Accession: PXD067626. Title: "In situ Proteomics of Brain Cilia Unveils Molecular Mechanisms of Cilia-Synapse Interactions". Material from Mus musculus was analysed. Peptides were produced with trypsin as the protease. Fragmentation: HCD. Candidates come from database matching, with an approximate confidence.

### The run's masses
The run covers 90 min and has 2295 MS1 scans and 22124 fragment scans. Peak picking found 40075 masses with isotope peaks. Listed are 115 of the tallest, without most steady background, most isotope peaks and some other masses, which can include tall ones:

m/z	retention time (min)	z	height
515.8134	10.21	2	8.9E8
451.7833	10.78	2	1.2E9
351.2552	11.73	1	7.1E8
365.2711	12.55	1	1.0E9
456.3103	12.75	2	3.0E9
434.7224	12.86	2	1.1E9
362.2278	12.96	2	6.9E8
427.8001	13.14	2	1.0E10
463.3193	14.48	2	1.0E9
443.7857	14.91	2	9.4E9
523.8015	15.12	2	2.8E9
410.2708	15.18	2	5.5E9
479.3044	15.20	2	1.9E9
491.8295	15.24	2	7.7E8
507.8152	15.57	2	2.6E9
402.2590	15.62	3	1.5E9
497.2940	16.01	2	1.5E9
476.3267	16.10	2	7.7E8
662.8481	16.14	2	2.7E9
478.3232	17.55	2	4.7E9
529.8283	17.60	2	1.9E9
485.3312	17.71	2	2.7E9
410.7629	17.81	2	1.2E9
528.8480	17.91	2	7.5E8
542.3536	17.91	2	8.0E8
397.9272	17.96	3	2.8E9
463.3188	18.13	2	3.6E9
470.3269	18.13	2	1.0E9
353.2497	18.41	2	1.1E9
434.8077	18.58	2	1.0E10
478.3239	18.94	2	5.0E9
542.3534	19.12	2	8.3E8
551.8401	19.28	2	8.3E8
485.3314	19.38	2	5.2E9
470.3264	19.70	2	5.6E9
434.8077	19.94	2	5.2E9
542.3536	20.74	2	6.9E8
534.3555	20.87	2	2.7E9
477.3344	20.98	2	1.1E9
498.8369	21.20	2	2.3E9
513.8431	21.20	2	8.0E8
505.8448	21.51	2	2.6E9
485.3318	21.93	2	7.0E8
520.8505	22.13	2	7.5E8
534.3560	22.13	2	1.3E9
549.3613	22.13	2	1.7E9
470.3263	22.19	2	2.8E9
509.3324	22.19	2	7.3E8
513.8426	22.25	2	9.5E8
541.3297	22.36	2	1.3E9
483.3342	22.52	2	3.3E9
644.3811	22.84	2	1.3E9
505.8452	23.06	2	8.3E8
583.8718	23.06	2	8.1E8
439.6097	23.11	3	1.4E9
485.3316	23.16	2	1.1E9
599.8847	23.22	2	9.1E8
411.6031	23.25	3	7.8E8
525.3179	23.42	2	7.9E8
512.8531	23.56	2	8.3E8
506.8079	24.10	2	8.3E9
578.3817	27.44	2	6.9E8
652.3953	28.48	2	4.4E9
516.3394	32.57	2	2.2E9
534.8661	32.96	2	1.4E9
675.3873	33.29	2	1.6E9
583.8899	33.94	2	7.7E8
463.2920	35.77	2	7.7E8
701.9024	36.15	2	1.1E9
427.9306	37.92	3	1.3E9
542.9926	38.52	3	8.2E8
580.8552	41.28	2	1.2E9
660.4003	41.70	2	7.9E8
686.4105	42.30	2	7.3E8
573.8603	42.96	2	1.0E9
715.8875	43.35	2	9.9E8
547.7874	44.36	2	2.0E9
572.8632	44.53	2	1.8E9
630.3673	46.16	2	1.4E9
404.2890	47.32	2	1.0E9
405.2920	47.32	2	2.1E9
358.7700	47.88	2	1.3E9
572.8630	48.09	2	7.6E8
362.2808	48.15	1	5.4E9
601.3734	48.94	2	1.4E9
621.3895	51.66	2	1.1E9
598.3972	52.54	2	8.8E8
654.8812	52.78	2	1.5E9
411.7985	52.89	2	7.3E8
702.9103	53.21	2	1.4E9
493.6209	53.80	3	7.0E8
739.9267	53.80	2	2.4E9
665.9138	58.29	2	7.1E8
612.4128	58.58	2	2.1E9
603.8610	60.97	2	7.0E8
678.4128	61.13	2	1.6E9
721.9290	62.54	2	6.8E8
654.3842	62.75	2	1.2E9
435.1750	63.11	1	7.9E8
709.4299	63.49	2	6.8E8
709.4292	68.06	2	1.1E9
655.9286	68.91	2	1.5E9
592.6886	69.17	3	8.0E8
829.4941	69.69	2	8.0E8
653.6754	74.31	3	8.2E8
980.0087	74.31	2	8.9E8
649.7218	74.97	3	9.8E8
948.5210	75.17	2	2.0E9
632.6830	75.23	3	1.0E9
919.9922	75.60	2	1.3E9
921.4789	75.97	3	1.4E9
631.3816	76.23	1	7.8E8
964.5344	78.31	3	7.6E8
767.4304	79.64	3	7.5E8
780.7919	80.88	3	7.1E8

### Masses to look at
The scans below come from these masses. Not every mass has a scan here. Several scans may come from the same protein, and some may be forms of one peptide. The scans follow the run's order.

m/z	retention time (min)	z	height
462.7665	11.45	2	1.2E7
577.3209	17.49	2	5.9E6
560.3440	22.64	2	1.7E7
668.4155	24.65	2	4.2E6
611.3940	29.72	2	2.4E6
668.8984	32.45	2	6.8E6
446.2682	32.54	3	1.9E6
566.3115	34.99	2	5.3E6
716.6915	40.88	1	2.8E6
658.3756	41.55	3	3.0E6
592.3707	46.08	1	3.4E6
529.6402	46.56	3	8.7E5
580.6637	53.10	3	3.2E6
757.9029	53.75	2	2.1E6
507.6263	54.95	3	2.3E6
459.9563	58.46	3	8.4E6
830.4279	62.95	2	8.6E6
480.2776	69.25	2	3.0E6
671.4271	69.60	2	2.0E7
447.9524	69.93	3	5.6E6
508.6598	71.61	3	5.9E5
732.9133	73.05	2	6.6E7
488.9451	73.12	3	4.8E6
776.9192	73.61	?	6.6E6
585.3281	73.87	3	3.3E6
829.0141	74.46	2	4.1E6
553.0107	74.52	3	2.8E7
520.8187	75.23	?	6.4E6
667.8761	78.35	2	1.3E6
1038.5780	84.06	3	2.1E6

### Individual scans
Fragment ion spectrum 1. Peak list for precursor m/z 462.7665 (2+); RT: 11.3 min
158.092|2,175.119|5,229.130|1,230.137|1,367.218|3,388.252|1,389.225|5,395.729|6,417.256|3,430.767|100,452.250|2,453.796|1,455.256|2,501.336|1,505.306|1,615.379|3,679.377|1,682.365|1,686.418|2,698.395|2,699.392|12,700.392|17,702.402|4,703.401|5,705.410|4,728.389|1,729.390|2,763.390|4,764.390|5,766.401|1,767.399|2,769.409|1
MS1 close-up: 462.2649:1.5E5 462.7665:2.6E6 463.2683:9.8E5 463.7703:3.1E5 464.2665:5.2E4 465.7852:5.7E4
Assignments: no assignments
Leading candidate: none found

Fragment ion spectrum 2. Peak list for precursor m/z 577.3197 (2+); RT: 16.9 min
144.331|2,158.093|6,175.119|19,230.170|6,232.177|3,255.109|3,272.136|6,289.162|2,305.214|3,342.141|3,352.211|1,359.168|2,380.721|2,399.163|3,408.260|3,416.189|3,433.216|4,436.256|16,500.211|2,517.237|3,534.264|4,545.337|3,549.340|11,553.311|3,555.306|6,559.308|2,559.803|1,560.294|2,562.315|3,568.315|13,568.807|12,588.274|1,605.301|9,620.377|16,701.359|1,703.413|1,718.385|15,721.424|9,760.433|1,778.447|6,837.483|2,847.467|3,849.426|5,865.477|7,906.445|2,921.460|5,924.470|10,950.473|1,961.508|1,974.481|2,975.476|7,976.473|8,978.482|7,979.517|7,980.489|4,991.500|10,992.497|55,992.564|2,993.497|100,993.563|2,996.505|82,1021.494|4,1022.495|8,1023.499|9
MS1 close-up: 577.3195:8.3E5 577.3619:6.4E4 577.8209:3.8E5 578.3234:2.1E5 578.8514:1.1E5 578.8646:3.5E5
Assignments: y_1 +R at 175.119 | y_2 +N at 289.162 | y_4 +GS at 433.216 | y_5 +T at 534.264 | y_6 +A at 605.301 | y_7 +L at 718.385 | b_1 +(+304.21)-M at 436.256 | b_2 +L at 549.340 | b_3 +A at 620.377 | b_4 +T at 721.424 | b_5 +G at 778.447 | b_6 +S at 865.477 | b_7 +N at 979.517 | y_1-NH3 at 158.093 | y_2-NH3 at 272.136 | y_3-NH3 at 359.168 | y_4-NH3 at 416.189 | y_5-NH3 at 517.237 | y_6-NH3 at 588.274 | y_7-NH3 at 701.359 | b_4-H2O at 703.413 | b_5-H2O at 760.433 | b_6-H2O at 847.467 | b_7-H2O at 961.508 | a_1 at 408.260 | a_6 at 837.483 | prec-H2O++ at 568.315 | prec-NH3++ at 568.807 | cleaved tag at 305.214
Leading candidate: (+304.21)-MLATGSNR (confidence 0.99)
From: Growth hormone-inducible transmembrane protein (Ghitm, Q91VC9)

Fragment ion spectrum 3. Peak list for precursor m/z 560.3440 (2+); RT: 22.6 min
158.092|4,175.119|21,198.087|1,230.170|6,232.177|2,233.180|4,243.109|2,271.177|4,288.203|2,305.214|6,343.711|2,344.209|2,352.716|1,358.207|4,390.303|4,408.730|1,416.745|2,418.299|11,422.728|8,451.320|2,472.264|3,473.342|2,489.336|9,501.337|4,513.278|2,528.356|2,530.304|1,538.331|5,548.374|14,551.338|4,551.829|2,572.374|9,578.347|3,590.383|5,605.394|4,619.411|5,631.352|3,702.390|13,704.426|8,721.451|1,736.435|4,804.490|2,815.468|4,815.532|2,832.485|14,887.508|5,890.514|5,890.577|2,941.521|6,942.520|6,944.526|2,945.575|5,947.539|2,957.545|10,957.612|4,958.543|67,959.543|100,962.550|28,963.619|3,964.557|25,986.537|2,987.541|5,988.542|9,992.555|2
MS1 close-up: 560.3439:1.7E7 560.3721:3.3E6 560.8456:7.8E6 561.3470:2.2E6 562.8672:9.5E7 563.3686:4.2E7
Assignments: y_1 +R at 175.119 | y_2 +L at 288.203 | y_4 +NQ at 530.304 | y_5 +T at 631.352 | y_6 +A at 702.390 | b_1 +(+304.21)-I at 418.299 | b_2 +A at 489.336 | b_3 +T at 590.383 | b_4 +N at 704.426 | b_5 +Q at 832.485 | b_6 +L at 945.575 | y_1-NH3 at 158.092 | y_2-NH3 at 271.177 | y_4-NH3 at 513.278 | b_3-H2O at 572.374 | a_1 at 390.303 | a_5 at 804.490 | prec-H2O++ at 551.338 | prec-NH3++ at 551.829 | cleaved tag at 305.214
Leading candidate: (+304.21)-IATNQLR (confidence 0.99)
From: Ras-specific guanine nucleotide-releasing factor 2 (Rasgrf2, P70392)

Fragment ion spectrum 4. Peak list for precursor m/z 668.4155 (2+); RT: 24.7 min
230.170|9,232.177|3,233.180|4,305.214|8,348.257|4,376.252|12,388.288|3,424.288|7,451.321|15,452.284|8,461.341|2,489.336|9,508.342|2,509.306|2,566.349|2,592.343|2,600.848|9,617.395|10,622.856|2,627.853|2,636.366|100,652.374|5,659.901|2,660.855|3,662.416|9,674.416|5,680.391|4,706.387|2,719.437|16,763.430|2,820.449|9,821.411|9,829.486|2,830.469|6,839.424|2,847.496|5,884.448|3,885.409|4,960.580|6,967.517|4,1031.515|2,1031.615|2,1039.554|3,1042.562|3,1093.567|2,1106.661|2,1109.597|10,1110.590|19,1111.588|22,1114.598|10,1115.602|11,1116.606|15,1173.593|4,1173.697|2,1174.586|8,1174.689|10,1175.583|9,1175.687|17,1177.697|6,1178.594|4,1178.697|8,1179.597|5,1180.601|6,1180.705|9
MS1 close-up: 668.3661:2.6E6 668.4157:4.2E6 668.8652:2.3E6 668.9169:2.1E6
Assignments: y_1 +K(+304.21) at 451.321 | y_2 +G at 508.342 | y_4 +PG at 662.416 | y_5 +G at 719.437 | y_6 +Q at 847.496 | y_7 +I at 960.580 | b_1 +(+304.21)-A at 376.252 | b_2 +I at 489.336 | b_3 +Q at 617.395 | b_4 +G at 674.416 | y_6-NH3 at 830.469 | a_1 at 348.257 | a_2 at 461.341 | prec-NH3++ at 659.901 | cleaved tag at 305.214
Leading candidate: (+304.21)-AIQGPGGK(+304.21) (confidence 0.99)
From: Isocitrate dehydrogenase [NAD] subunit alpha, mitochondrial (Idh3a, Q9D6R2)

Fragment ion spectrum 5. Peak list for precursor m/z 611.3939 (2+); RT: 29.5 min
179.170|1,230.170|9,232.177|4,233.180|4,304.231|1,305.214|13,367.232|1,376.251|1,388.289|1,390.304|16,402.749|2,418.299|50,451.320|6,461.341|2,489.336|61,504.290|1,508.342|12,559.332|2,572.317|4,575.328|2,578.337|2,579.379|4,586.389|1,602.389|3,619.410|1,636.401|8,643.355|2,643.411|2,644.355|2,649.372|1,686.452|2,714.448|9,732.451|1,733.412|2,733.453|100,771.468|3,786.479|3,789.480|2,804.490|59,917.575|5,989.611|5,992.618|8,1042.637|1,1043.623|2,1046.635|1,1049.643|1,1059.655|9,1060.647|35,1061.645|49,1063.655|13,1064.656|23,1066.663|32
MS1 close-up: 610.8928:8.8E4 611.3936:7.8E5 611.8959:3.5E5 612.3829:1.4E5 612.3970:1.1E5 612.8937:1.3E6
Assignments: y_1 +K(+304.21) at 451.320 | y_2 +G at 508.342 | y_3 +A at 579.379 | y_4 +G at 636.401 | y_5 +P at 733.453 | y_5++ at 367.232 | y_6 +A at 804.490 | y_6++ at 402.749 | b_1 +(+304.21)-I at 418.299 | b_2 +A at 489.336 | b_3 +P at 586.389 | b_4 +G at 643.411 | b_5 +A at 714.448 | b_6 +G at 771.468 | a_1 at 390.304 | a_2 at 461.341 | a_5 at 686.452 | prec-H2O++ at 602.389 | cleaved tag at 305.214
Leading candidate: (+304.21)-IAPGAGK(+304.21) (confidence 0.99)
From: Inositol polyphosphate-5-phosphatase A (Inpp5a, Q7TNC9)

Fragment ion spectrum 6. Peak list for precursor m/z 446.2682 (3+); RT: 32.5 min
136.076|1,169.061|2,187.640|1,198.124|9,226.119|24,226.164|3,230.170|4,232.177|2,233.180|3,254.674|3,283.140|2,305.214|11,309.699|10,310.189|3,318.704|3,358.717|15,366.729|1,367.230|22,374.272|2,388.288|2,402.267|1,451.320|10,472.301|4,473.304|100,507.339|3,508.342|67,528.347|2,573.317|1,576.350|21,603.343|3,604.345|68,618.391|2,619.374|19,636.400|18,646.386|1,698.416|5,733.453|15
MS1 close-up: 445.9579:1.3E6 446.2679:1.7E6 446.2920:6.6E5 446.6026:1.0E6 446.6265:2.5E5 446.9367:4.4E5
Assignments: y_1 +K(+304.21) at 451.320 | y_1++ at 226.164 | y_2 +G at 508.342 | y_2++ at 254.674 | y_3 +Q at 636.400 | y_3++ at 318.704 | y_4 +P at 733.453 | y_4++ at 367.230 | b_1 +(+304.21)-P at 402.267 | b_2 +A at 473.304 | b_3 +M at 604.345 | y_3-H2O at 618.391 | y_3-NH3 at 619.374 | y_3-NH3++ at 310.189 | y_4-NH3++ at 358.717 | a_1 at 374.272 | a_3 at 576.350 | int. PQ-CO at 198.124 | int. PQ at 226.119 | int. PQG at 283.140 | cleaved tag at 305.214
Leading candidate: (+304.21)-PAMPQGK(+304.21) (confidence 0.99)
From: ATP-citrate synthase (Acly, Q91V92)

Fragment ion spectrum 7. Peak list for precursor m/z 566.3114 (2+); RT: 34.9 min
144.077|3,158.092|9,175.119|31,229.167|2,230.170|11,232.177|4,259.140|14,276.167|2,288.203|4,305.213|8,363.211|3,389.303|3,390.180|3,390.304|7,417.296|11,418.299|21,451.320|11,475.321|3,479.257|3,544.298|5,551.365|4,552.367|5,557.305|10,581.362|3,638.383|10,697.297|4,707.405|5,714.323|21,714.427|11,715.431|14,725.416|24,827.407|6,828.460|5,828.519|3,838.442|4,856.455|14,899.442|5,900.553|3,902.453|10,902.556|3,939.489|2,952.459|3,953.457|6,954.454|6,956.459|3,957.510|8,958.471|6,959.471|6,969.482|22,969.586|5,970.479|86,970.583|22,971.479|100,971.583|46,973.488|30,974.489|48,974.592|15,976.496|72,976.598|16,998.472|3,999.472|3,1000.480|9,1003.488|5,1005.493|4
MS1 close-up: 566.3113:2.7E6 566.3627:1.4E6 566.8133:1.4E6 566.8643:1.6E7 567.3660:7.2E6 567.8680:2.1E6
Assignments: y_1 +R at 175.119 | y_2 +T at 276.167 | y_6 at 714.323 | b_1 +(+304.21)-L at 418.299 | b_2 +G at 475.321 | b_3 +Y at 638.383 | b_4 +S at 725.416 | b_5 +M at 856.455 | b_6 +T at 957.510 | y_1-NH3 at 158.092 | y_2-NH3 at 259.140 | y_3-NH3 at 390.180 | y_6-NH3 at 697.297 | b_4-H2O at 707.405 | b_5-H2O at 838.442 | b_6-H2O at 939.489 | a_1 at 390.304 | a_5 at 828.460 | prec-H2O++ at 557.305 | cleaved tag at 305.213
Leading candidate: (+304.21)-LGYSMTR (confidence 0.99)
From: Tumor protein p63-regulated gene 1-like protein (Tprg1l, Q9DBS2)

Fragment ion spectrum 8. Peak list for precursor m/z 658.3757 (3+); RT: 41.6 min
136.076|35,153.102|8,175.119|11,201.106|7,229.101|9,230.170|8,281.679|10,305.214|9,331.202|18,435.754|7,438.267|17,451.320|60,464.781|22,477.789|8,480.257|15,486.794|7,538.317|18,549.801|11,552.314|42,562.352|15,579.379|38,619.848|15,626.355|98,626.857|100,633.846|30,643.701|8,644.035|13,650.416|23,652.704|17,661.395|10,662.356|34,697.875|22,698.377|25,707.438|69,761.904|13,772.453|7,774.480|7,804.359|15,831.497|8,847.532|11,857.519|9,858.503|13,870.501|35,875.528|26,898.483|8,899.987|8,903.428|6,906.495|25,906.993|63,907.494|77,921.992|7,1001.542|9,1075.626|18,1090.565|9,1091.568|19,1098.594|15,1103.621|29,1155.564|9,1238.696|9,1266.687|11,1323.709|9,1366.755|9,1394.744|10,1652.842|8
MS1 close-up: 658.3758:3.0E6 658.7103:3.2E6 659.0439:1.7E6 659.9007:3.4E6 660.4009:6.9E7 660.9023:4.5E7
Assignments: y_1 +K(+304.21) at 451.320 | y_2 +Q at 579.379 | y_3 +A at 650.416 | y_4 +G at 707.438 | y_5 +Y at 870.501 | y_5++ at 435.754 | y_6 +M at 1001.542 | y_7 +P at 1098.594 | y_7++ at 549.801 | b_3 +(+304.21)-RAE at 661.395 | b_3++ at 331.202 | b_4 +I at 774.480 | b_5 +T at 875.528 | b_5++ at 438.267 | b_6++ +P at 486.794 | b_7 +M at 1103.621 | b_7++ at 552.314 | b_8 +Y at 1266.687 | b_8++ at 633.846 | b_9 +G at 1323.709 | b_9++ at 662.356 | b_10 +A at 1394.744 | b_10++ at 697.875 | b_11++ +Q at 761.904 | y_2-NH3 at 562.352 | y_2-NH3++ at 281.679 | b_5-H2O at 857.519 | b_5-NH3 at 858.503 | b_6-H2O++ at 477.789 | a_5 at 847.532 | a_7 at 1075.626 | a_8 at 1238.696 | a_10 at 1366.755 | prec-NH3+++ at 652.704 | int. PM-CO at 201.106 | int. PM at 229.101 | imm Y at 136.076 | cleaved tag at 305.214 | b_10++ M+1 at 698.377
Leading candidate: (+304.21)-RAEITPMYGAQK(+304.21) (confidence 0.99)
From: Growth hormone-inducible transmembrane protein (Ghitm, Q91VC9)

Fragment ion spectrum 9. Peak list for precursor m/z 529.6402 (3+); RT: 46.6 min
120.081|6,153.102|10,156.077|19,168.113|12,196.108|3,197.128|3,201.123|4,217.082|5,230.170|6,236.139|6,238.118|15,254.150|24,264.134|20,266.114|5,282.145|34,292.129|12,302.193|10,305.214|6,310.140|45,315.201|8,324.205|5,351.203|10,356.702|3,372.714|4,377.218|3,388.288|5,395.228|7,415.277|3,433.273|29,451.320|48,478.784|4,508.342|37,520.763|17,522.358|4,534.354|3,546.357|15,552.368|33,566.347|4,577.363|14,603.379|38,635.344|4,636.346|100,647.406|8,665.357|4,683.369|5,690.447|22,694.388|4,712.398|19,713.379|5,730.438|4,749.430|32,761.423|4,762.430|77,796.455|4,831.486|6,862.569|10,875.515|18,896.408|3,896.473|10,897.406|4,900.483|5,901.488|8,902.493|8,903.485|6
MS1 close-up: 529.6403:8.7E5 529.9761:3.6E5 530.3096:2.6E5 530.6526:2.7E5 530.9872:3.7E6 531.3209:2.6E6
Assignments: y_1 +K(+304.21) at 451.320 | y_2 +T at 552.368 | y_3 +C(+57.02) at 712.398 | y_3++ at 356.702 | b_1 +(+304.21)-Q at 433.273 | b_2 +L at 546.357 | b_3 +T at 647.406 | b_4 +D at 762.430 | b_5 +L at 875.515 | y_2-H2O at 534.354 | y_3-H2O at 694.388 | cleaved tag at 305.214
Leading candidate: (+304.21)-QLTDLC(+57.02)TK(+304.21) (confidence 0.99)
From: LETM1 domain-containing protein 1 (Letmd1, Q924L1)

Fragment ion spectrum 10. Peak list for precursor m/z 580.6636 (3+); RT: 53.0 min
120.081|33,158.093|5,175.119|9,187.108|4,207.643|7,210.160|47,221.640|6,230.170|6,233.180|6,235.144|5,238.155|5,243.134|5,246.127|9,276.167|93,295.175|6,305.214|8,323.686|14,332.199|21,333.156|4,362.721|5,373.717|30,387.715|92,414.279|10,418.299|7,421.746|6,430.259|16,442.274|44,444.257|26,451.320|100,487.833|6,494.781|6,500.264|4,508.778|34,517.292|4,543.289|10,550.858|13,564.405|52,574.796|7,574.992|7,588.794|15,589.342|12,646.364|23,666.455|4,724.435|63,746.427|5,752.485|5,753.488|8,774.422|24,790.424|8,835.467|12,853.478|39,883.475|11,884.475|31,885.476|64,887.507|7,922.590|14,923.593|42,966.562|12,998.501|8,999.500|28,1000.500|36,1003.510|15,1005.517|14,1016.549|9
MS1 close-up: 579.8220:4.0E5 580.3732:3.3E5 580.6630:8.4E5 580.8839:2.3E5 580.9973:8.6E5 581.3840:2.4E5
Assignments: y_1 +K(+304.21) at 451.320 | y_2 +L at 564.405 | y_3 +C(+57.02) at 724.435 | y_3++ at 362.721 | y_4 +E at 853.478 | y_5 +L at 966.562 | b_1 +(+304.21)-H at 442.274 | b_1++ at 221.640 | b_2 +F at 589.342 | b_2++ at 295.175 | b_3 +G at 646.364 | b_3++ at 323.686 | b_4 +Q at 774.422 | b_4++ at 387.715 | b_5 +L at 887.507 | b_5++ at 444.257 | b_6 +E at 1016.549 | b_6++ at 508.778 | b_7++ +C(+57.02) at 588.794 | y_4-H2O at 835.467 | b_6-NH3++ at 500.264 | a_1 at 414.279 | a_4 at 746.427 | prec-NH3+++ at 574.992 | int. LE at 243.134 | int. FGQ at 333.156 | imm F at 120.081 | cleaved tag at 305.214
Leading candidate: (+304.21)-HFGQLEC(+57.02)LK(+304.21) (confidence 0.99)
From: AP-1 complex subunit gamma-1 (Ap1g1, P22892)

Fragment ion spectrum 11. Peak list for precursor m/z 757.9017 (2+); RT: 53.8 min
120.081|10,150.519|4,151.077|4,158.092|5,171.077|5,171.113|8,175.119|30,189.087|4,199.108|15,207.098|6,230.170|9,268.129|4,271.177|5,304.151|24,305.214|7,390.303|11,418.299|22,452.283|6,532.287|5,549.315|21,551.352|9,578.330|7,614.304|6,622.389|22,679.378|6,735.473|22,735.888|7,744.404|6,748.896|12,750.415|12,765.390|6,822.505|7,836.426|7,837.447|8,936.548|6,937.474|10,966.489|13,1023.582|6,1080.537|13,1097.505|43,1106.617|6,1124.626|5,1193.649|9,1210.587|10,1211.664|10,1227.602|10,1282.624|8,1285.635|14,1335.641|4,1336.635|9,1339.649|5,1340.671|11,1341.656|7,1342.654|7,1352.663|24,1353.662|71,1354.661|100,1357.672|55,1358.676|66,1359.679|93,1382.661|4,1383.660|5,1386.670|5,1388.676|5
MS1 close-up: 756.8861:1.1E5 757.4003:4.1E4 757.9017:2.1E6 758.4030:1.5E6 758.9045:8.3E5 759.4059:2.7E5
Assignments: y_1 +R at 175.119 | y_4 +NFL at 549.315 | y_6 +SE at 765.390 | y_7 +A at 836.426 | y_8 +T at 937.474 | y_9 +C(+57.02) at 1097.505 | b_1 +(+304.21)-I at 418.299 | b_2 +C(+57.02) at 578.330 | b_3 +T at 679.378 | b_4 +A at 750.415 | b_5 +S at 837.447 | b_6 +E at 966.489 | b_7 +N at 1080.537 | b_8 +F at 1227.602 | y_1-NH3 at 158.092 | y_2-NH3 at 271.177 | y_4-NH3 at 532.287 | a_1 at 390.303 | prec-H2O++ at 748.896 | imm F at 120.081 | cleaved tag at 305.214
Leading candidate: (+304.21)-IC(+57.02)TASENFLR (confidence 0.99)
From: Neuronal membrane glycoprotein M6-a (Gpm6a, P35802)

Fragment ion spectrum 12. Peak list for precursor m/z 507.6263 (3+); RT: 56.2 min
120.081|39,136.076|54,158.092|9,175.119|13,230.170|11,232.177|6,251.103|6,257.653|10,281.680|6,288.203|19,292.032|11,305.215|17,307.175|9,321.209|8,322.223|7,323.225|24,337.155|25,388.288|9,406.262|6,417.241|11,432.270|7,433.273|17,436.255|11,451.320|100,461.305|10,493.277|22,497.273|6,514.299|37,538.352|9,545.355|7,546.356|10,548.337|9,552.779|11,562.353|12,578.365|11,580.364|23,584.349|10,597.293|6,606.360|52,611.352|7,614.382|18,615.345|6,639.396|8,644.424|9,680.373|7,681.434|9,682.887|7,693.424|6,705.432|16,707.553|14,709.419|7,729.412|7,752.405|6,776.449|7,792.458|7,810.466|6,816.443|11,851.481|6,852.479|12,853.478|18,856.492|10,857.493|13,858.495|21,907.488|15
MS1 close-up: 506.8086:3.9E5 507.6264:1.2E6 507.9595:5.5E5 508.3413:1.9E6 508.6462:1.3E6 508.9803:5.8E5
Assignments: y_1 +K(+304.21) at 451.320 | y_2 +Y at 614.382 | y_3 +D at 729.412 | y_4 +S at 816.443 | b_1 +(+304.21)-M at 436.255 | b_2 +G at 493.277 | b_3 +I at 606.360 | b_4 +V at 705.432 | b_5 +S at 792.458 | b_6 +D at 907.488 | a_3 at 578.365 | imm Y at 136.076 | cleaved tag at 305.215
Leading candidate: (+304.21)-MGIVSDYK(+304.21) (confidence 0.99)
From: Ubiquitin-like modifier-activating enzyme 5 (Uba5, Q8VE47)

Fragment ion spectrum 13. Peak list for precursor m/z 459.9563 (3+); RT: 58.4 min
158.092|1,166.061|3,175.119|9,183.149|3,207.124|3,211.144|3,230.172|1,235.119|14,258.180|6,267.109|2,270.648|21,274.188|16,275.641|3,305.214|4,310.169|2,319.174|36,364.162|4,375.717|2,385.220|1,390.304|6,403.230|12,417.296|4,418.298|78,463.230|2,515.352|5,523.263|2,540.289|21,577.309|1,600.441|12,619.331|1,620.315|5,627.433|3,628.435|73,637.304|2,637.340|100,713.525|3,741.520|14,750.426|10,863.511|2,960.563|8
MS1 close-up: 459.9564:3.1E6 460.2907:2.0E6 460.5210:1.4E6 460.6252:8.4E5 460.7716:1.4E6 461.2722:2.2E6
Assignments: y_1 +R at 175.119 | y_2 +V at 274.188 | y_3 +E at 403.230 | y_4 +H at 540.289 | y_4++ at 270.648 | y_5 +P at 637.340 | y_5++ at 319.174 | y_6 +L at 750.426 | y_6++ at 375.717 | y_7 +L at 863.511 | y_8 +P at 960.563 | b_1 +(+304.21)-L at 418.298 | b_2 +P at 515.352 | b_3 +L at 628.435 | b_4 +L at 741.520 | y_1-NH3 at 158.092 | y_3-H2O at 385.220 | y_4-NH3 at 523.263 | y_5-H2O at 619.331 | y_5-NH3 at 620.315 | y_5-H2O++ at 310.169 | a_1 at 390.304 | a_3 at 600.441 | a_4 at 713.525 | int. PL-CO at 183.149 | int. PH-CO at 207.124 | int. PL at 211.144 | int. PH at 235.119 | int. HE at 267.109 | int. PHE at 364.162 | int. PHEV at 463.230 | cleaved tag at 305.214
Leading candidate: (+304.21)-LPLLPHEVR (confidence 0.99)
From: ATPase GET3 (Get3, O54984)

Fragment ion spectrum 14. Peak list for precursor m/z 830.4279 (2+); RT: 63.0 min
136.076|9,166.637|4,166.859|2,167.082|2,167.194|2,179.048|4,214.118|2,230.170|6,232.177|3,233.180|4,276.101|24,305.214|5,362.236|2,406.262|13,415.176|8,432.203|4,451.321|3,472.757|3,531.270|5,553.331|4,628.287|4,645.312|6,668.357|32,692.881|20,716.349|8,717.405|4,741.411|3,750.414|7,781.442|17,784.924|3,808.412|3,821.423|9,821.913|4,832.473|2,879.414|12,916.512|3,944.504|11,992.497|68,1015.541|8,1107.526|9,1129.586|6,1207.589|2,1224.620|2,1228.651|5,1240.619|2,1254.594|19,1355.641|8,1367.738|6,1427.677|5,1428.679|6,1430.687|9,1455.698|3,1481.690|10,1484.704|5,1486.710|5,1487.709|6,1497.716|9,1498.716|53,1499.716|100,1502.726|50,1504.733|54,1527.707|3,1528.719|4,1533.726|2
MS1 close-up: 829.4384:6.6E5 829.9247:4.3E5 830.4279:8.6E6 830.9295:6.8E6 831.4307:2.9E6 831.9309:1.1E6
Assignments: y_1 +C(+57.02) at 179.048 | y_2 +P at 276.101 | y_3 +R at 432.203 | y_4 +V at 531.270 | y_5 +N at 645.312 | y_6 +A at 716.349 | y_7 +Y at 879.414 | y_8 +L at 992.497 | y_9 +D at 1107.526 | y_10 +F at 1254.594 | b_1 +(+304.21)-T at 406.262 | b_2 +F at 553.331 | b_3 +D at 668.357 | b_4 +L at 781.442 | b_5 +Y at 944.504 | b_6 +A at 1015.541 | b_7 +N at 1129.586 | b_8 +V at 1228.651 | b_9++ +R at 692.881 | b_10++ +P at 741.411 | y_3-NH3 at 415.176 | y_5-NH3 at 628.287 | b_9-NH3 at 1367.738 | a_5 at 916.512 | prec-H2O++ at 821.423 | prec-NH3++ at 821.913 | int. NV at 214.118 | imm Y at 136.076 | cleaved tag at 305.214
Leading candidate: (+304.21)-TFDLYANVRPC(+57.02) (confidence 0.99)
From: Isocitrate dehydrogenase [NAD] subunit alpha, mitochondrial (Idh3a, Q9D6R2)

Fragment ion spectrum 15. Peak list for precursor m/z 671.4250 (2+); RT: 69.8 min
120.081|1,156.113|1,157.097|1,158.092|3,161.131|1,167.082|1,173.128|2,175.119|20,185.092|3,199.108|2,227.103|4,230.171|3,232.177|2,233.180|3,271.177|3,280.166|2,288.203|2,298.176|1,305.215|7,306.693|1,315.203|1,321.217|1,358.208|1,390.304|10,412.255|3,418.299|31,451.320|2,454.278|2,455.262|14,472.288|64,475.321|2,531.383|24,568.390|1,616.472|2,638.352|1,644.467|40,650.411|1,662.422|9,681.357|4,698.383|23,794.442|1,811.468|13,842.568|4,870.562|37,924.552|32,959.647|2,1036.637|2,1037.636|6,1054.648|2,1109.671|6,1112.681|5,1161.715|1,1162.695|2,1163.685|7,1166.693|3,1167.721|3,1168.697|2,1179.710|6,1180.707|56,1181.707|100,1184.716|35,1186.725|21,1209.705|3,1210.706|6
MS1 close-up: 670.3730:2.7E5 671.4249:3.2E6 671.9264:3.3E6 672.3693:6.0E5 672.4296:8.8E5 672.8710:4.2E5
Assignments: y_1 +R at 175.119 | y_2 +I at 288.203 | y_4 +PS at 472.288 | y_6 +PE at 698.383 | y_7 +L at 811.468 | y_8 +L at 924.552 | b_1 +(+304.21)-I at 418.299 | b_2 +L at 531.383 | b_3 +L at 644.467 | b_5 +PE at 870.562 | b_7 +PS at 1054.648 | b_8 +I at 1167.721 | y_1-NH3 at 158.092 | y_2-NH3 at 271.177 | y_3-NH3 at 358.208 | y_4-H2O at 454.278 | y_4-NH3 at 455.262 | y_6-NH3 at 681.357 | y_7-NH3 at 794.442 | b_7-H2O at 1036.637 | a_1 at 390.304 | a_3 at 616.472 | a_5 at 842.568 | prec-H2O++ at 662.422 | int. PS-CO at 157.097 | int. PS-H2O at 167.082 | int. PS at 185.092 | int. PE-CO at 199.108 | int. PE at 227.103 | int. PSI-H2O at 280.166 | int. PSI at 298.176 | cleaved tag at 305.215
Leading candidate: (+304.21)-ILLPEPSIR (confidence 0.99)
From: Beta-adrenergic receptor kinase 1 (Grk2, Q99MK8)

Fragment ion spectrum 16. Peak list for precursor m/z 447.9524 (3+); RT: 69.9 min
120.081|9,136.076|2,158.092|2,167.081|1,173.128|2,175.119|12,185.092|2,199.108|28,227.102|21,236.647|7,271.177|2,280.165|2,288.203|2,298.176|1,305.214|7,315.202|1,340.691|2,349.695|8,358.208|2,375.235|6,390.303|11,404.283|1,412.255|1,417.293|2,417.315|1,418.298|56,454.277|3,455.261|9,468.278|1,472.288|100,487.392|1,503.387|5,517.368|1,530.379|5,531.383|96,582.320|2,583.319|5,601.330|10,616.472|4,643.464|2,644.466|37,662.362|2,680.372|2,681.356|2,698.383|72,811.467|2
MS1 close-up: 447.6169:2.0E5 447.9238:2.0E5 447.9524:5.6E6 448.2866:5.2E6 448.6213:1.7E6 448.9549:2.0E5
Same neutral mass as scan 15, in a different charge state and at about the same time. Shared peaks include scan 15's b_1, b_2, b_3, y_1, y_2, y_4, y_6 and y_7.
Assignments: y_1 +R at 175.119 | y_2 +I at 288.203 | y_3 +S at 375.235 | y_4 +P at 472.288 | y_4++ at 236.647 | y_5 +E at 601.330 | y_6 +P at 698.383 | y_6++ at 349.695 | y_7 +L at 811.467 | b_1 +(+304.21)-I at 418.298 | b_2 +L at 531.383 | b_3 +L at 644.466 | y_1-NH3 at 158.092 | y_2-NH3 at 271.177 | y_3-NH3 at 358.208 | y_4-H2O at 454.277 | y_4-NH3 at 455.261 | y_5-H2O at 583.319 | y_6-H2O at 680.372 | y_6-NH3 at 681.356 | y_6-H2O++ at 340.691 | a_1 at 390.303 | a_2 at 503.387 | a_3 at 616.472 | int. PS-H2O at 167.081 | int. PS at 185.092 | int. PE-CO at 199.108 | int. PE at 227.102 | int. PSI-H2O at 280.165 | int. PSI at 298.176 | cleaved tag at 305.214
Leading candidate: (+304.21)-ILLPEPSIR (confidence 0.99)
From: Beta-adrenergic receptor kinase 1 (Grk2, Q99MK8)

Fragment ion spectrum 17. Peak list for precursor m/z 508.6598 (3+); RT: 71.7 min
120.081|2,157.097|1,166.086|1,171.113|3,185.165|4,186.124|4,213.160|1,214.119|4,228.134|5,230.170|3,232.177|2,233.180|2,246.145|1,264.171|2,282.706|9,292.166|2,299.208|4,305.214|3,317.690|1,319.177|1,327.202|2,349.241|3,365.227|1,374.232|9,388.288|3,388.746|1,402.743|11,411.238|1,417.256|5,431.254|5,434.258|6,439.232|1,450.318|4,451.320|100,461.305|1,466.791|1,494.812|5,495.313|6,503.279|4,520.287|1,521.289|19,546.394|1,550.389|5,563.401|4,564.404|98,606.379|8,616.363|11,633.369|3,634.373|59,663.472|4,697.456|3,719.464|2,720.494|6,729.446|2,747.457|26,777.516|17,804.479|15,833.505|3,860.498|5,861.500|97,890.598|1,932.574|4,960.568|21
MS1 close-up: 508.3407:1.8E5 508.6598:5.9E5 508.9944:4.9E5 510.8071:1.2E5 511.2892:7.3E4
Assignments: y_1 +K(+304.21) at 451.320 | y_2 +L at 564.404 | y_2++ at 282.706 | y_3 +V at 663.472 | y_4 +G at 720.494 | y_5 +G at 777.516 | y_6 +L at 890.598 | b_1 +(+304.21)-E at 434.258 | b_2 +S at 521.289 | b_3 +I at 634.373 | b_4 +L at 747.457 | b_5 +G at 804.479 | b_6 +G at 861.500 | b_7 +V at 960.568 | y_2-H2O at 546.394 | b_2-H2O at 503.279 | b_3-H2O at 616.363 | b_4-H2O at 729.446 | a_3 at 606.379 | a_4 at 719.464 | a_6 at 833.505 | a_7 at 932.574 | int. GV at 157.097 | int. LG at 171.113 | int. VL-CO at 185.165 | int. VL at 213.160 | int. GGV at 214.119 | int. LGG at 228.134 | int. LGGV at 327.202 | cleaved tag at 305.214
Leading candidate: (+304.21)-ESILGGVLK(+304.21) (confidence 0.99)
From: Dedicator of cytokinesis protein 7 (Dock7, Q8R1A4)

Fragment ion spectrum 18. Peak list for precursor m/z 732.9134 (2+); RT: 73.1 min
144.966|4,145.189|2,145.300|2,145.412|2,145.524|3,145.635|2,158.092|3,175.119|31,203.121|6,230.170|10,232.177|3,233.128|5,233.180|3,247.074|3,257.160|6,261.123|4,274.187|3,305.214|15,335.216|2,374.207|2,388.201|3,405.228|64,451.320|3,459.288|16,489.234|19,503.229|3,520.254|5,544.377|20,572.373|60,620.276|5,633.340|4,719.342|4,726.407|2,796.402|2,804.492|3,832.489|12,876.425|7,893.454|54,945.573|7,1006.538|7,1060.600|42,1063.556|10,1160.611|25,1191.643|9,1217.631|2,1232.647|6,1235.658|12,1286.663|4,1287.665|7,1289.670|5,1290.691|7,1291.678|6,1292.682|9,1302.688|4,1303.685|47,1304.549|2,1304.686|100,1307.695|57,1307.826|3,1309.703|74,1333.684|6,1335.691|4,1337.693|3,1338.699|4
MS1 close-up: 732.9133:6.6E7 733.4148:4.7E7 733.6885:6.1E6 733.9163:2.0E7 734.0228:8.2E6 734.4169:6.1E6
Assignments: y_1 +R at 175.119 | y_2 +V at 274.187 | y_3 +M at 405.228 | y_4 +D at 520.254 | y_5 +L at 633.340 | y_6 +Y at 796.402 | y_7 +P at 893.454 | y_8 +L at 1006.538 | y_9 +G at 1063.556 | b_2 +(+304.21)-PG at 459.288 | b_3 +L at 572.373 | b_5 +PY at 832.489 | b_6 +L at 945.573 | b_7 +D at 1060.600 | b_8 +M at 1191.643 | y_1-NH3 at 158.092 | y_2-NH3 at 257.160 | y_3-NH3 at 388.201 | y_4-NH3 at 503.229 | y_7-NH3 at 876.425 | a_3 at 544.377 | a_5 at 804.492 | int. PY-CO at 233.128 | int. DM at 247.074 | int. PY at 261.123 | int. LPY at 374.207 | int. PYLD at 489.234 | int. PYLDM at 620.276 | int. PYLDMV at 719.342 | cleaved tag at 305.214
Leading candidate: (+304.21)-PGLPYLDMVR (confidence 0.99)
From: Delta-aminolevulinic acid dehydratase (Alad, P10518)

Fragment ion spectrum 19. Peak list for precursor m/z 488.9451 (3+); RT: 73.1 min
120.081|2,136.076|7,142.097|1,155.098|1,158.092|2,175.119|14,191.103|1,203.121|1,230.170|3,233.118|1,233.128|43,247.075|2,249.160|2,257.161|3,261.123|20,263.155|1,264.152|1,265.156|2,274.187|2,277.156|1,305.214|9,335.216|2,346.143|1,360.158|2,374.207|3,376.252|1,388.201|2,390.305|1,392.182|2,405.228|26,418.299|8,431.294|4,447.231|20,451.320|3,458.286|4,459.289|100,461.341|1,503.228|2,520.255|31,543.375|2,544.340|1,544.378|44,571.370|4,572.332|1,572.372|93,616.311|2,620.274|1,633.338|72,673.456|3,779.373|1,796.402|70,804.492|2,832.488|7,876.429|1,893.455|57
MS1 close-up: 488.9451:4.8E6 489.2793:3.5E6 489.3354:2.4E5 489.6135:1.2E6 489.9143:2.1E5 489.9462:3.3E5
Same neutral mass as scan 18, in a different charge state and at about the same time. Recurring here: scan 18's b_5, y_1, y_2, y_3, y_4, y_5, y_6 and y_7.
Assignments: y_1 +R at 175.119 | y_2 +V at 274.187 | y_3 +M at 405.228 | y_4 +D at 520.255 | y_5 +L at 633.338 | y_6 +Y at 796.402 | y_7 +P at 893.455 | y_7++ at 447.231 | b_2 +(+304.21)-PG at 459.289 | b_3 +L at 572.372 | b_5 +PY at 832.488 | y_1-NH3 at 158.092 | y_2-NH3 at 257.161 | y_3-NH3 at 388.201 | y_4-NH3 at 503.228 | y_5-NH3 at 616.311 | y_6-NH3 at 779.373 | y_7-NH3 at 876.429 | a_2 at 431.294 | a_3 at 544.378 | a_5 at 804.492 | int. PY-CO at 233.128 | int. DM at 247.075 | int. YL-CO at 249.160 | int. PY at 261.123 | int. YL at 277.156 | int. DMV at 346.143 | int. LDM at 360.158 | int. LPY at 374.207 | int. YLD at 392.182 | int. PYLDM at 620.274 | imm Y at 136.076 | cleaved tag at 305.214
Leading candidate: (+304.21)-PGLPYLDMVR (confidence 0.99)
From: Delta-aminolevulinic acid dehydratase (Alad, P10518)

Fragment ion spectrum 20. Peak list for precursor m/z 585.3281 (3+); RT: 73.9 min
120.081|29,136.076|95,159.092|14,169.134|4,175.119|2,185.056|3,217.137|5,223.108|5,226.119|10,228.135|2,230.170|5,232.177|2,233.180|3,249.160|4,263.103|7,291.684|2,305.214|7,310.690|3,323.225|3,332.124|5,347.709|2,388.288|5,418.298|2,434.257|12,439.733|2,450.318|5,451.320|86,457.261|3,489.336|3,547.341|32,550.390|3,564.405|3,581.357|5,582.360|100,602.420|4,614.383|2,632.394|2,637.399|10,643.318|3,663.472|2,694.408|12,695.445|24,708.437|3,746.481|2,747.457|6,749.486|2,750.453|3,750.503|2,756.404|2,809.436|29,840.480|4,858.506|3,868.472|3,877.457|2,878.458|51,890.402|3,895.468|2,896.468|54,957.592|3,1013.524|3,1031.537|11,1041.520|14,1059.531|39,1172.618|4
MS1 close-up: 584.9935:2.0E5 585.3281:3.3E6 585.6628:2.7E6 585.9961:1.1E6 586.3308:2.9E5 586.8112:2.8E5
Assignments: y_1 +K(+304.21) at 451.320 | y_2 +M at 582.360 | y_2++ at 291.684 | y_3 +I at 695.445 | y_4 +Y at 858.506 | b_1 +(+304.21)-E at 434.257 | b_2 +I at 547.341 | b_3 +F at 694.408 | b_4 +D at 809.436 | b_5 +S at 896.468 | b_6 +Y at 1059.531 | b_7 +I at 1172.618 | b_5-H2O at 878.458 | b_6-H2O at 1041.520 | a_5 at 868.472 | a_6 at 1031.537 | int. FD at 263.103 | imm F at 120.081 | imm Y at 136.076 | cleaved tag at 305.214
Leading candidate: (+304.21)-EIFDSYIMK(+304.21) (confidence 0.99)
From: Beta-adrenergic receptor kinase 1 (Grk2, Q99MK8)

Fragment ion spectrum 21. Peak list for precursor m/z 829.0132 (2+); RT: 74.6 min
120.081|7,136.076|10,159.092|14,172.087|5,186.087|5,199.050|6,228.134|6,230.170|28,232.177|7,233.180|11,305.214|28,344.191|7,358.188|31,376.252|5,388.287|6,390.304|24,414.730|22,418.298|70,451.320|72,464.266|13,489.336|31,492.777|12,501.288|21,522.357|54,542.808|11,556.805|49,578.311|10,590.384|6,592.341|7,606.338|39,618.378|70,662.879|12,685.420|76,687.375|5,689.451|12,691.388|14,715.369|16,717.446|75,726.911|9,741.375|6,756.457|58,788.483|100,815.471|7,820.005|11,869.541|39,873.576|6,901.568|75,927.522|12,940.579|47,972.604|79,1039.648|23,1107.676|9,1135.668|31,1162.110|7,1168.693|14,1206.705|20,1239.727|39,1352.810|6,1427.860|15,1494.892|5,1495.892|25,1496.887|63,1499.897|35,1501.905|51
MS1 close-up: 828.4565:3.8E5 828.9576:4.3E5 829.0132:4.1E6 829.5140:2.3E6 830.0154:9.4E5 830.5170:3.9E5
Assignments: y_1 +K(+304.21) at 451.320 | y_2 +A at 522.357 | y_3 +Y at 685.420 | y_4 +A at 756.457 | y_5 +L at 869.541 | y_6 +A at 940.579 | y_7 +V at 1039.648 | y_8 +E at 1168.693 | y_9 +A at 1239.727 | b_1 +(+304.21)-L at 418.298 | b_2 +A at 489.336 | b_3 +E at 618.378 | b_4 +V at 717.446 | b_5 +A at 788.483 | b_6 +L at 901.568 | b_7 +A at 972.604 | b_8 +Y at 1135.668 | b_9 +A at 1206.705 | a_1 at 390.304 | a_3 at 590.384 | a_4 at 689.451 | a_6 at 873.576 | a_8 at 1107.676 | prec-H2O++ at 820.005 | imm Y at 136.076 | cleaved tag at 305.214
Leading candidate: (+304.21)-LAEVALAYAK(+304.21) (confidence 0.99)
From: Delta-aminolevulinic acid dehydratase (Alad, P10518)

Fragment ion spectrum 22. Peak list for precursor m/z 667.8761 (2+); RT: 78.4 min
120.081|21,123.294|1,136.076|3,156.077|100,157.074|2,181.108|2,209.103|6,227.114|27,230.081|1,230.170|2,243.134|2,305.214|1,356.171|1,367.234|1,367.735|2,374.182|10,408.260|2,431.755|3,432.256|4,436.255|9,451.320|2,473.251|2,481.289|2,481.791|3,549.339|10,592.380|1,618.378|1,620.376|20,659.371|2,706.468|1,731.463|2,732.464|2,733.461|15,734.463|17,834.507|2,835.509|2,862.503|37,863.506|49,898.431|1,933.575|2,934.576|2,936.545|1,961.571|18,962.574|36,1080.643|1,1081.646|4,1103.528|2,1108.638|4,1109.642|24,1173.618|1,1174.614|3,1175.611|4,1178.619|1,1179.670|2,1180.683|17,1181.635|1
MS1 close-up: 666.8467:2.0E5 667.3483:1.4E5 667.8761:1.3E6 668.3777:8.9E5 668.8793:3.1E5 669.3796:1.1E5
Assignments: y_1 +H at 156.077 | y_2 +A at 227.114 | y_3 +F at 374.182 | y_4 +V at 473.251 | b_1 +(+304.21)-M at 436.255 | b_2 +L at 549.339 | b_3 +A at 620.376 | b_4 +L at 733.461 | b_5 +E at 862.503 | b_6 +V at 961.571 | b_7 +F at 1108.638 | b_8 +A at 1179.670 | y_2-H2O at 209.103 | y_3-H2O at 356.171 | a_1 at 408.260 | a_3 at 592.380 | a_5 at 834.507 | a_6 at 933.575 | a_7 at 1080.643 | int. LE at 243.134 | imm F at 120.081 | cleaved tag at 305.214
Leading candidate: (+304.21)-MLALEVFAH (confidence 0.99)
From: Heat shock 70 kDa protein 12B (Hspa12b, Q9CZJ2)

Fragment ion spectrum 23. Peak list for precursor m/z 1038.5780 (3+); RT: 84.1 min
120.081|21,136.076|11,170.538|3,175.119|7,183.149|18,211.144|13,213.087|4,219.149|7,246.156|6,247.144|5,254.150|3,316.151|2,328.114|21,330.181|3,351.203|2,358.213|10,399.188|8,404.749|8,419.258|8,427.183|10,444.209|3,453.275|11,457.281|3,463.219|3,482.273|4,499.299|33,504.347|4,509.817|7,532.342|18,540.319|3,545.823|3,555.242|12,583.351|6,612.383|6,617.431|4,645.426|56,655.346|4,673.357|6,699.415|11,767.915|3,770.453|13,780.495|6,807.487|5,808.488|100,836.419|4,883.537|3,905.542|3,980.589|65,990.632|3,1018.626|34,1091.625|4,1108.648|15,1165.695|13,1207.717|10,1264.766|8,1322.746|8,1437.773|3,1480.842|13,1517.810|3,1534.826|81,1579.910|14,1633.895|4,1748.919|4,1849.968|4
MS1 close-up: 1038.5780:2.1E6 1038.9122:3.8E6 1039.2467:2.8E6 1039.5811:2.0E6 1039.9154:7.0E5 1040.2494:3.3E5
Assignments: y_1 +R at 175.119 | y_2 +A at 246.156 | y_5 +PGV at 499.299 | y_6 +L at 612.383 | y_7 +S at 699.415 | y_8 +A at 770.453 | y_9 +I at 883.537 | y_10 +P at 980.589 | y_11 +Q at 1108.648 | y_12 +V at 1207.717 | y_13 +D at 1322.746 | y_14 +D at 1437.773 | y_15 +P at 1534.826 | y_15++ at 767.915 | y_16 +V at 1633.895 | y_17 +D at 1748.919 | y_18 +T at 1849.968 | b_1 +(+304.21)-N at 419.258 | b_2 +L at 532.342 | b_3 +I at 645.426 | b_4 +Y at 808.488 | b_5 +P at 905.542 | b_6 +I at 1018.626 | b_7 +F at 1165.695 | b_8 +V at 1264.766 | b_10 +TD at 1480.842 | b_11 +V at 1579.910 | y_5-NH3 at 482.273 | y_11-NH3 at 1091.625 | y_11-H2O++ at 545.823 | y_15-NH3 at 1517.810 | a_2 at 504.347 | a_3 at 617.431 | a_4 at 780.495 | a_6 at 990.632 | int. PI-CO at 183.149 | int. PI at 211.144 | int. PD at 213.087 | int. FV-CO at 219.149 | int. FV at 247.144 | int. PGV at 254.150 | int. VTD at 316.151 | int. PDD at 328.114 | int. PIF at 358.213 | int. DVPD at 427.183 | int. PIFV at 457.281 | int. FVTD at 463.219 | int. PDDVQ at 555.242 | int. PIFVTD at 673.357 | imm F at 120.081 | imm Y at 136.076
Leading candidate: (+304.21)-NLIYPIFVTDVPDDVQPIASLPGVAR (confidence 0.99)
From: Delta-aminolevulinic acid dehydratase (Alad, P10518)

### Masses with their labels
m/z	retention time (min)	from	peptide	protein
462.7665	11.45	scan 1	unknown	-
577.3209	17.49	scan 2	(+304.21)-MLATGSNR	Ghitm
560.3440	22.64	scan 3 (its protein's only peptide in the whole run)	(+304.21)-IATNQLR	Rasgrf2 (rests on one peptide)
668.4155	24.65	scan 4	(+304.21)-AIQGPGGK(+304.21)	Idh3a
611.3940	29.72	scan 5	(+304.21)-IAPGAGK(+304.21)	Inpp5a
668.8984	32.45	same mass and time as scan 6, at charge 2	(+304.21)-PAMPQGK(+304.21)	Acly
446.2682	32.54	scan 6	(+304.21)-PAMPQGK(+304.21)	Acly
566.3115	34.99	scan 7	(+304.21)-LGYSMTR	Tprg1l
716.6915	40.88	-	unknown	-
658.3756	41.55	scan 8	(+304.21)-RAEITPMYGAQK(+304.21)	Ghitm
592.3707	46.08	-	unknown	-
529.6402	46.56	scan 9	(+304.21)-QLTDLC(+57.02)TK(+304.21)	Letmd1
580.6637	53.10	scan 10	(+304.21)-HFGQLEC(+57.02)LK(+304.21)	Ap1g1
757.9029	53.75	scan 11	(+304.21)-IC(+57.02)TASENFLR	Gpm6a
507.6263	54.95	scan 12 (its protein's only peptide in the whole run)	(+304.21)-MGIVSDYK(+304.21)	Uba5 (rests on one peptide)
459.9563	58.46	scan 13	(+304.21)-LPLLPHEVR	Get3
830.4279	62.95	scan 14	(+304.21)-TFDLYANVRPC(+57.02)	Idh3a
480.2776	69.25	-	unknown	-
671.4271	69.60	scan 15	(+304.21)-ILLPEPSIR	Grk2
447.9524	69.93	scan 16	(+304.21)-ILLPEPSIR	Grk2
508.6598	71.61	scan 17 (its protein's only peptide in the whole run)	(+304.21)-ESILGGVLK(+304.21)	Dock7 (rests on one peptide)
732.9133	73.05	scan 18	(+304.21)-PGLPYLDMVR	Alad
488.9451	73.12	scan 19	(+304.21)-PGLPYLDMVR	Alad
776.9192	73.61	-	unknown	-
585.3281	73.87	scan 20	(+304.21)-EIFDSYIMK(+304.21)	Grk2
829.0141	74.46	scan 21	(+304.21)-LAEVALAYAK(+304.21)	Alad
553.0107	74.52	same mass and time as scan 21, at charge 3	(+304.21)-LAEVALAYAK(+304.21)	Alad
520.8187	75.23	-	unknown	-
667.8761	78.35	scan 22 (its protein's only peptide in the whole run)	(+304.21)-MLALEVFAH	Hspa12b (rests on one peptide)
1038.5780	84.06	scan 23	(+304.21)-NLIYPIFVTDVPDDVQPIASLPGVAR	Alad

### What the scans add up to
- Scans 2 and 8: 2 peptides of Growth hormone-inducible transmembrane protein (Ghitm, Q91VC9). These scans cover residues 302-313 and 337-344 of its 346 residues.
- Scans 4 and 14: 2 peptides of Isocitrate dehydrogenase [NAD] subunit alpha, mitochondrial (Idh3a, Q9D6R2). These scans cover residues 70-77 and 117-127 of its 366 residues.
- Scans 15, 16 and 20: 2 peptides of Beta-adrenergic receptor kinase 1 (Grk2, Q99MK8). These scans cover residues 32-40 and 107-115 of its 689 residues.
- Scans 18, 19, 21 and 23: 3 peptides of Delta-aminolevulinic acid dehydratase (Alad, P10518). These scans cover residues 30-55, 150-159 and 253-262 of its 330 residues.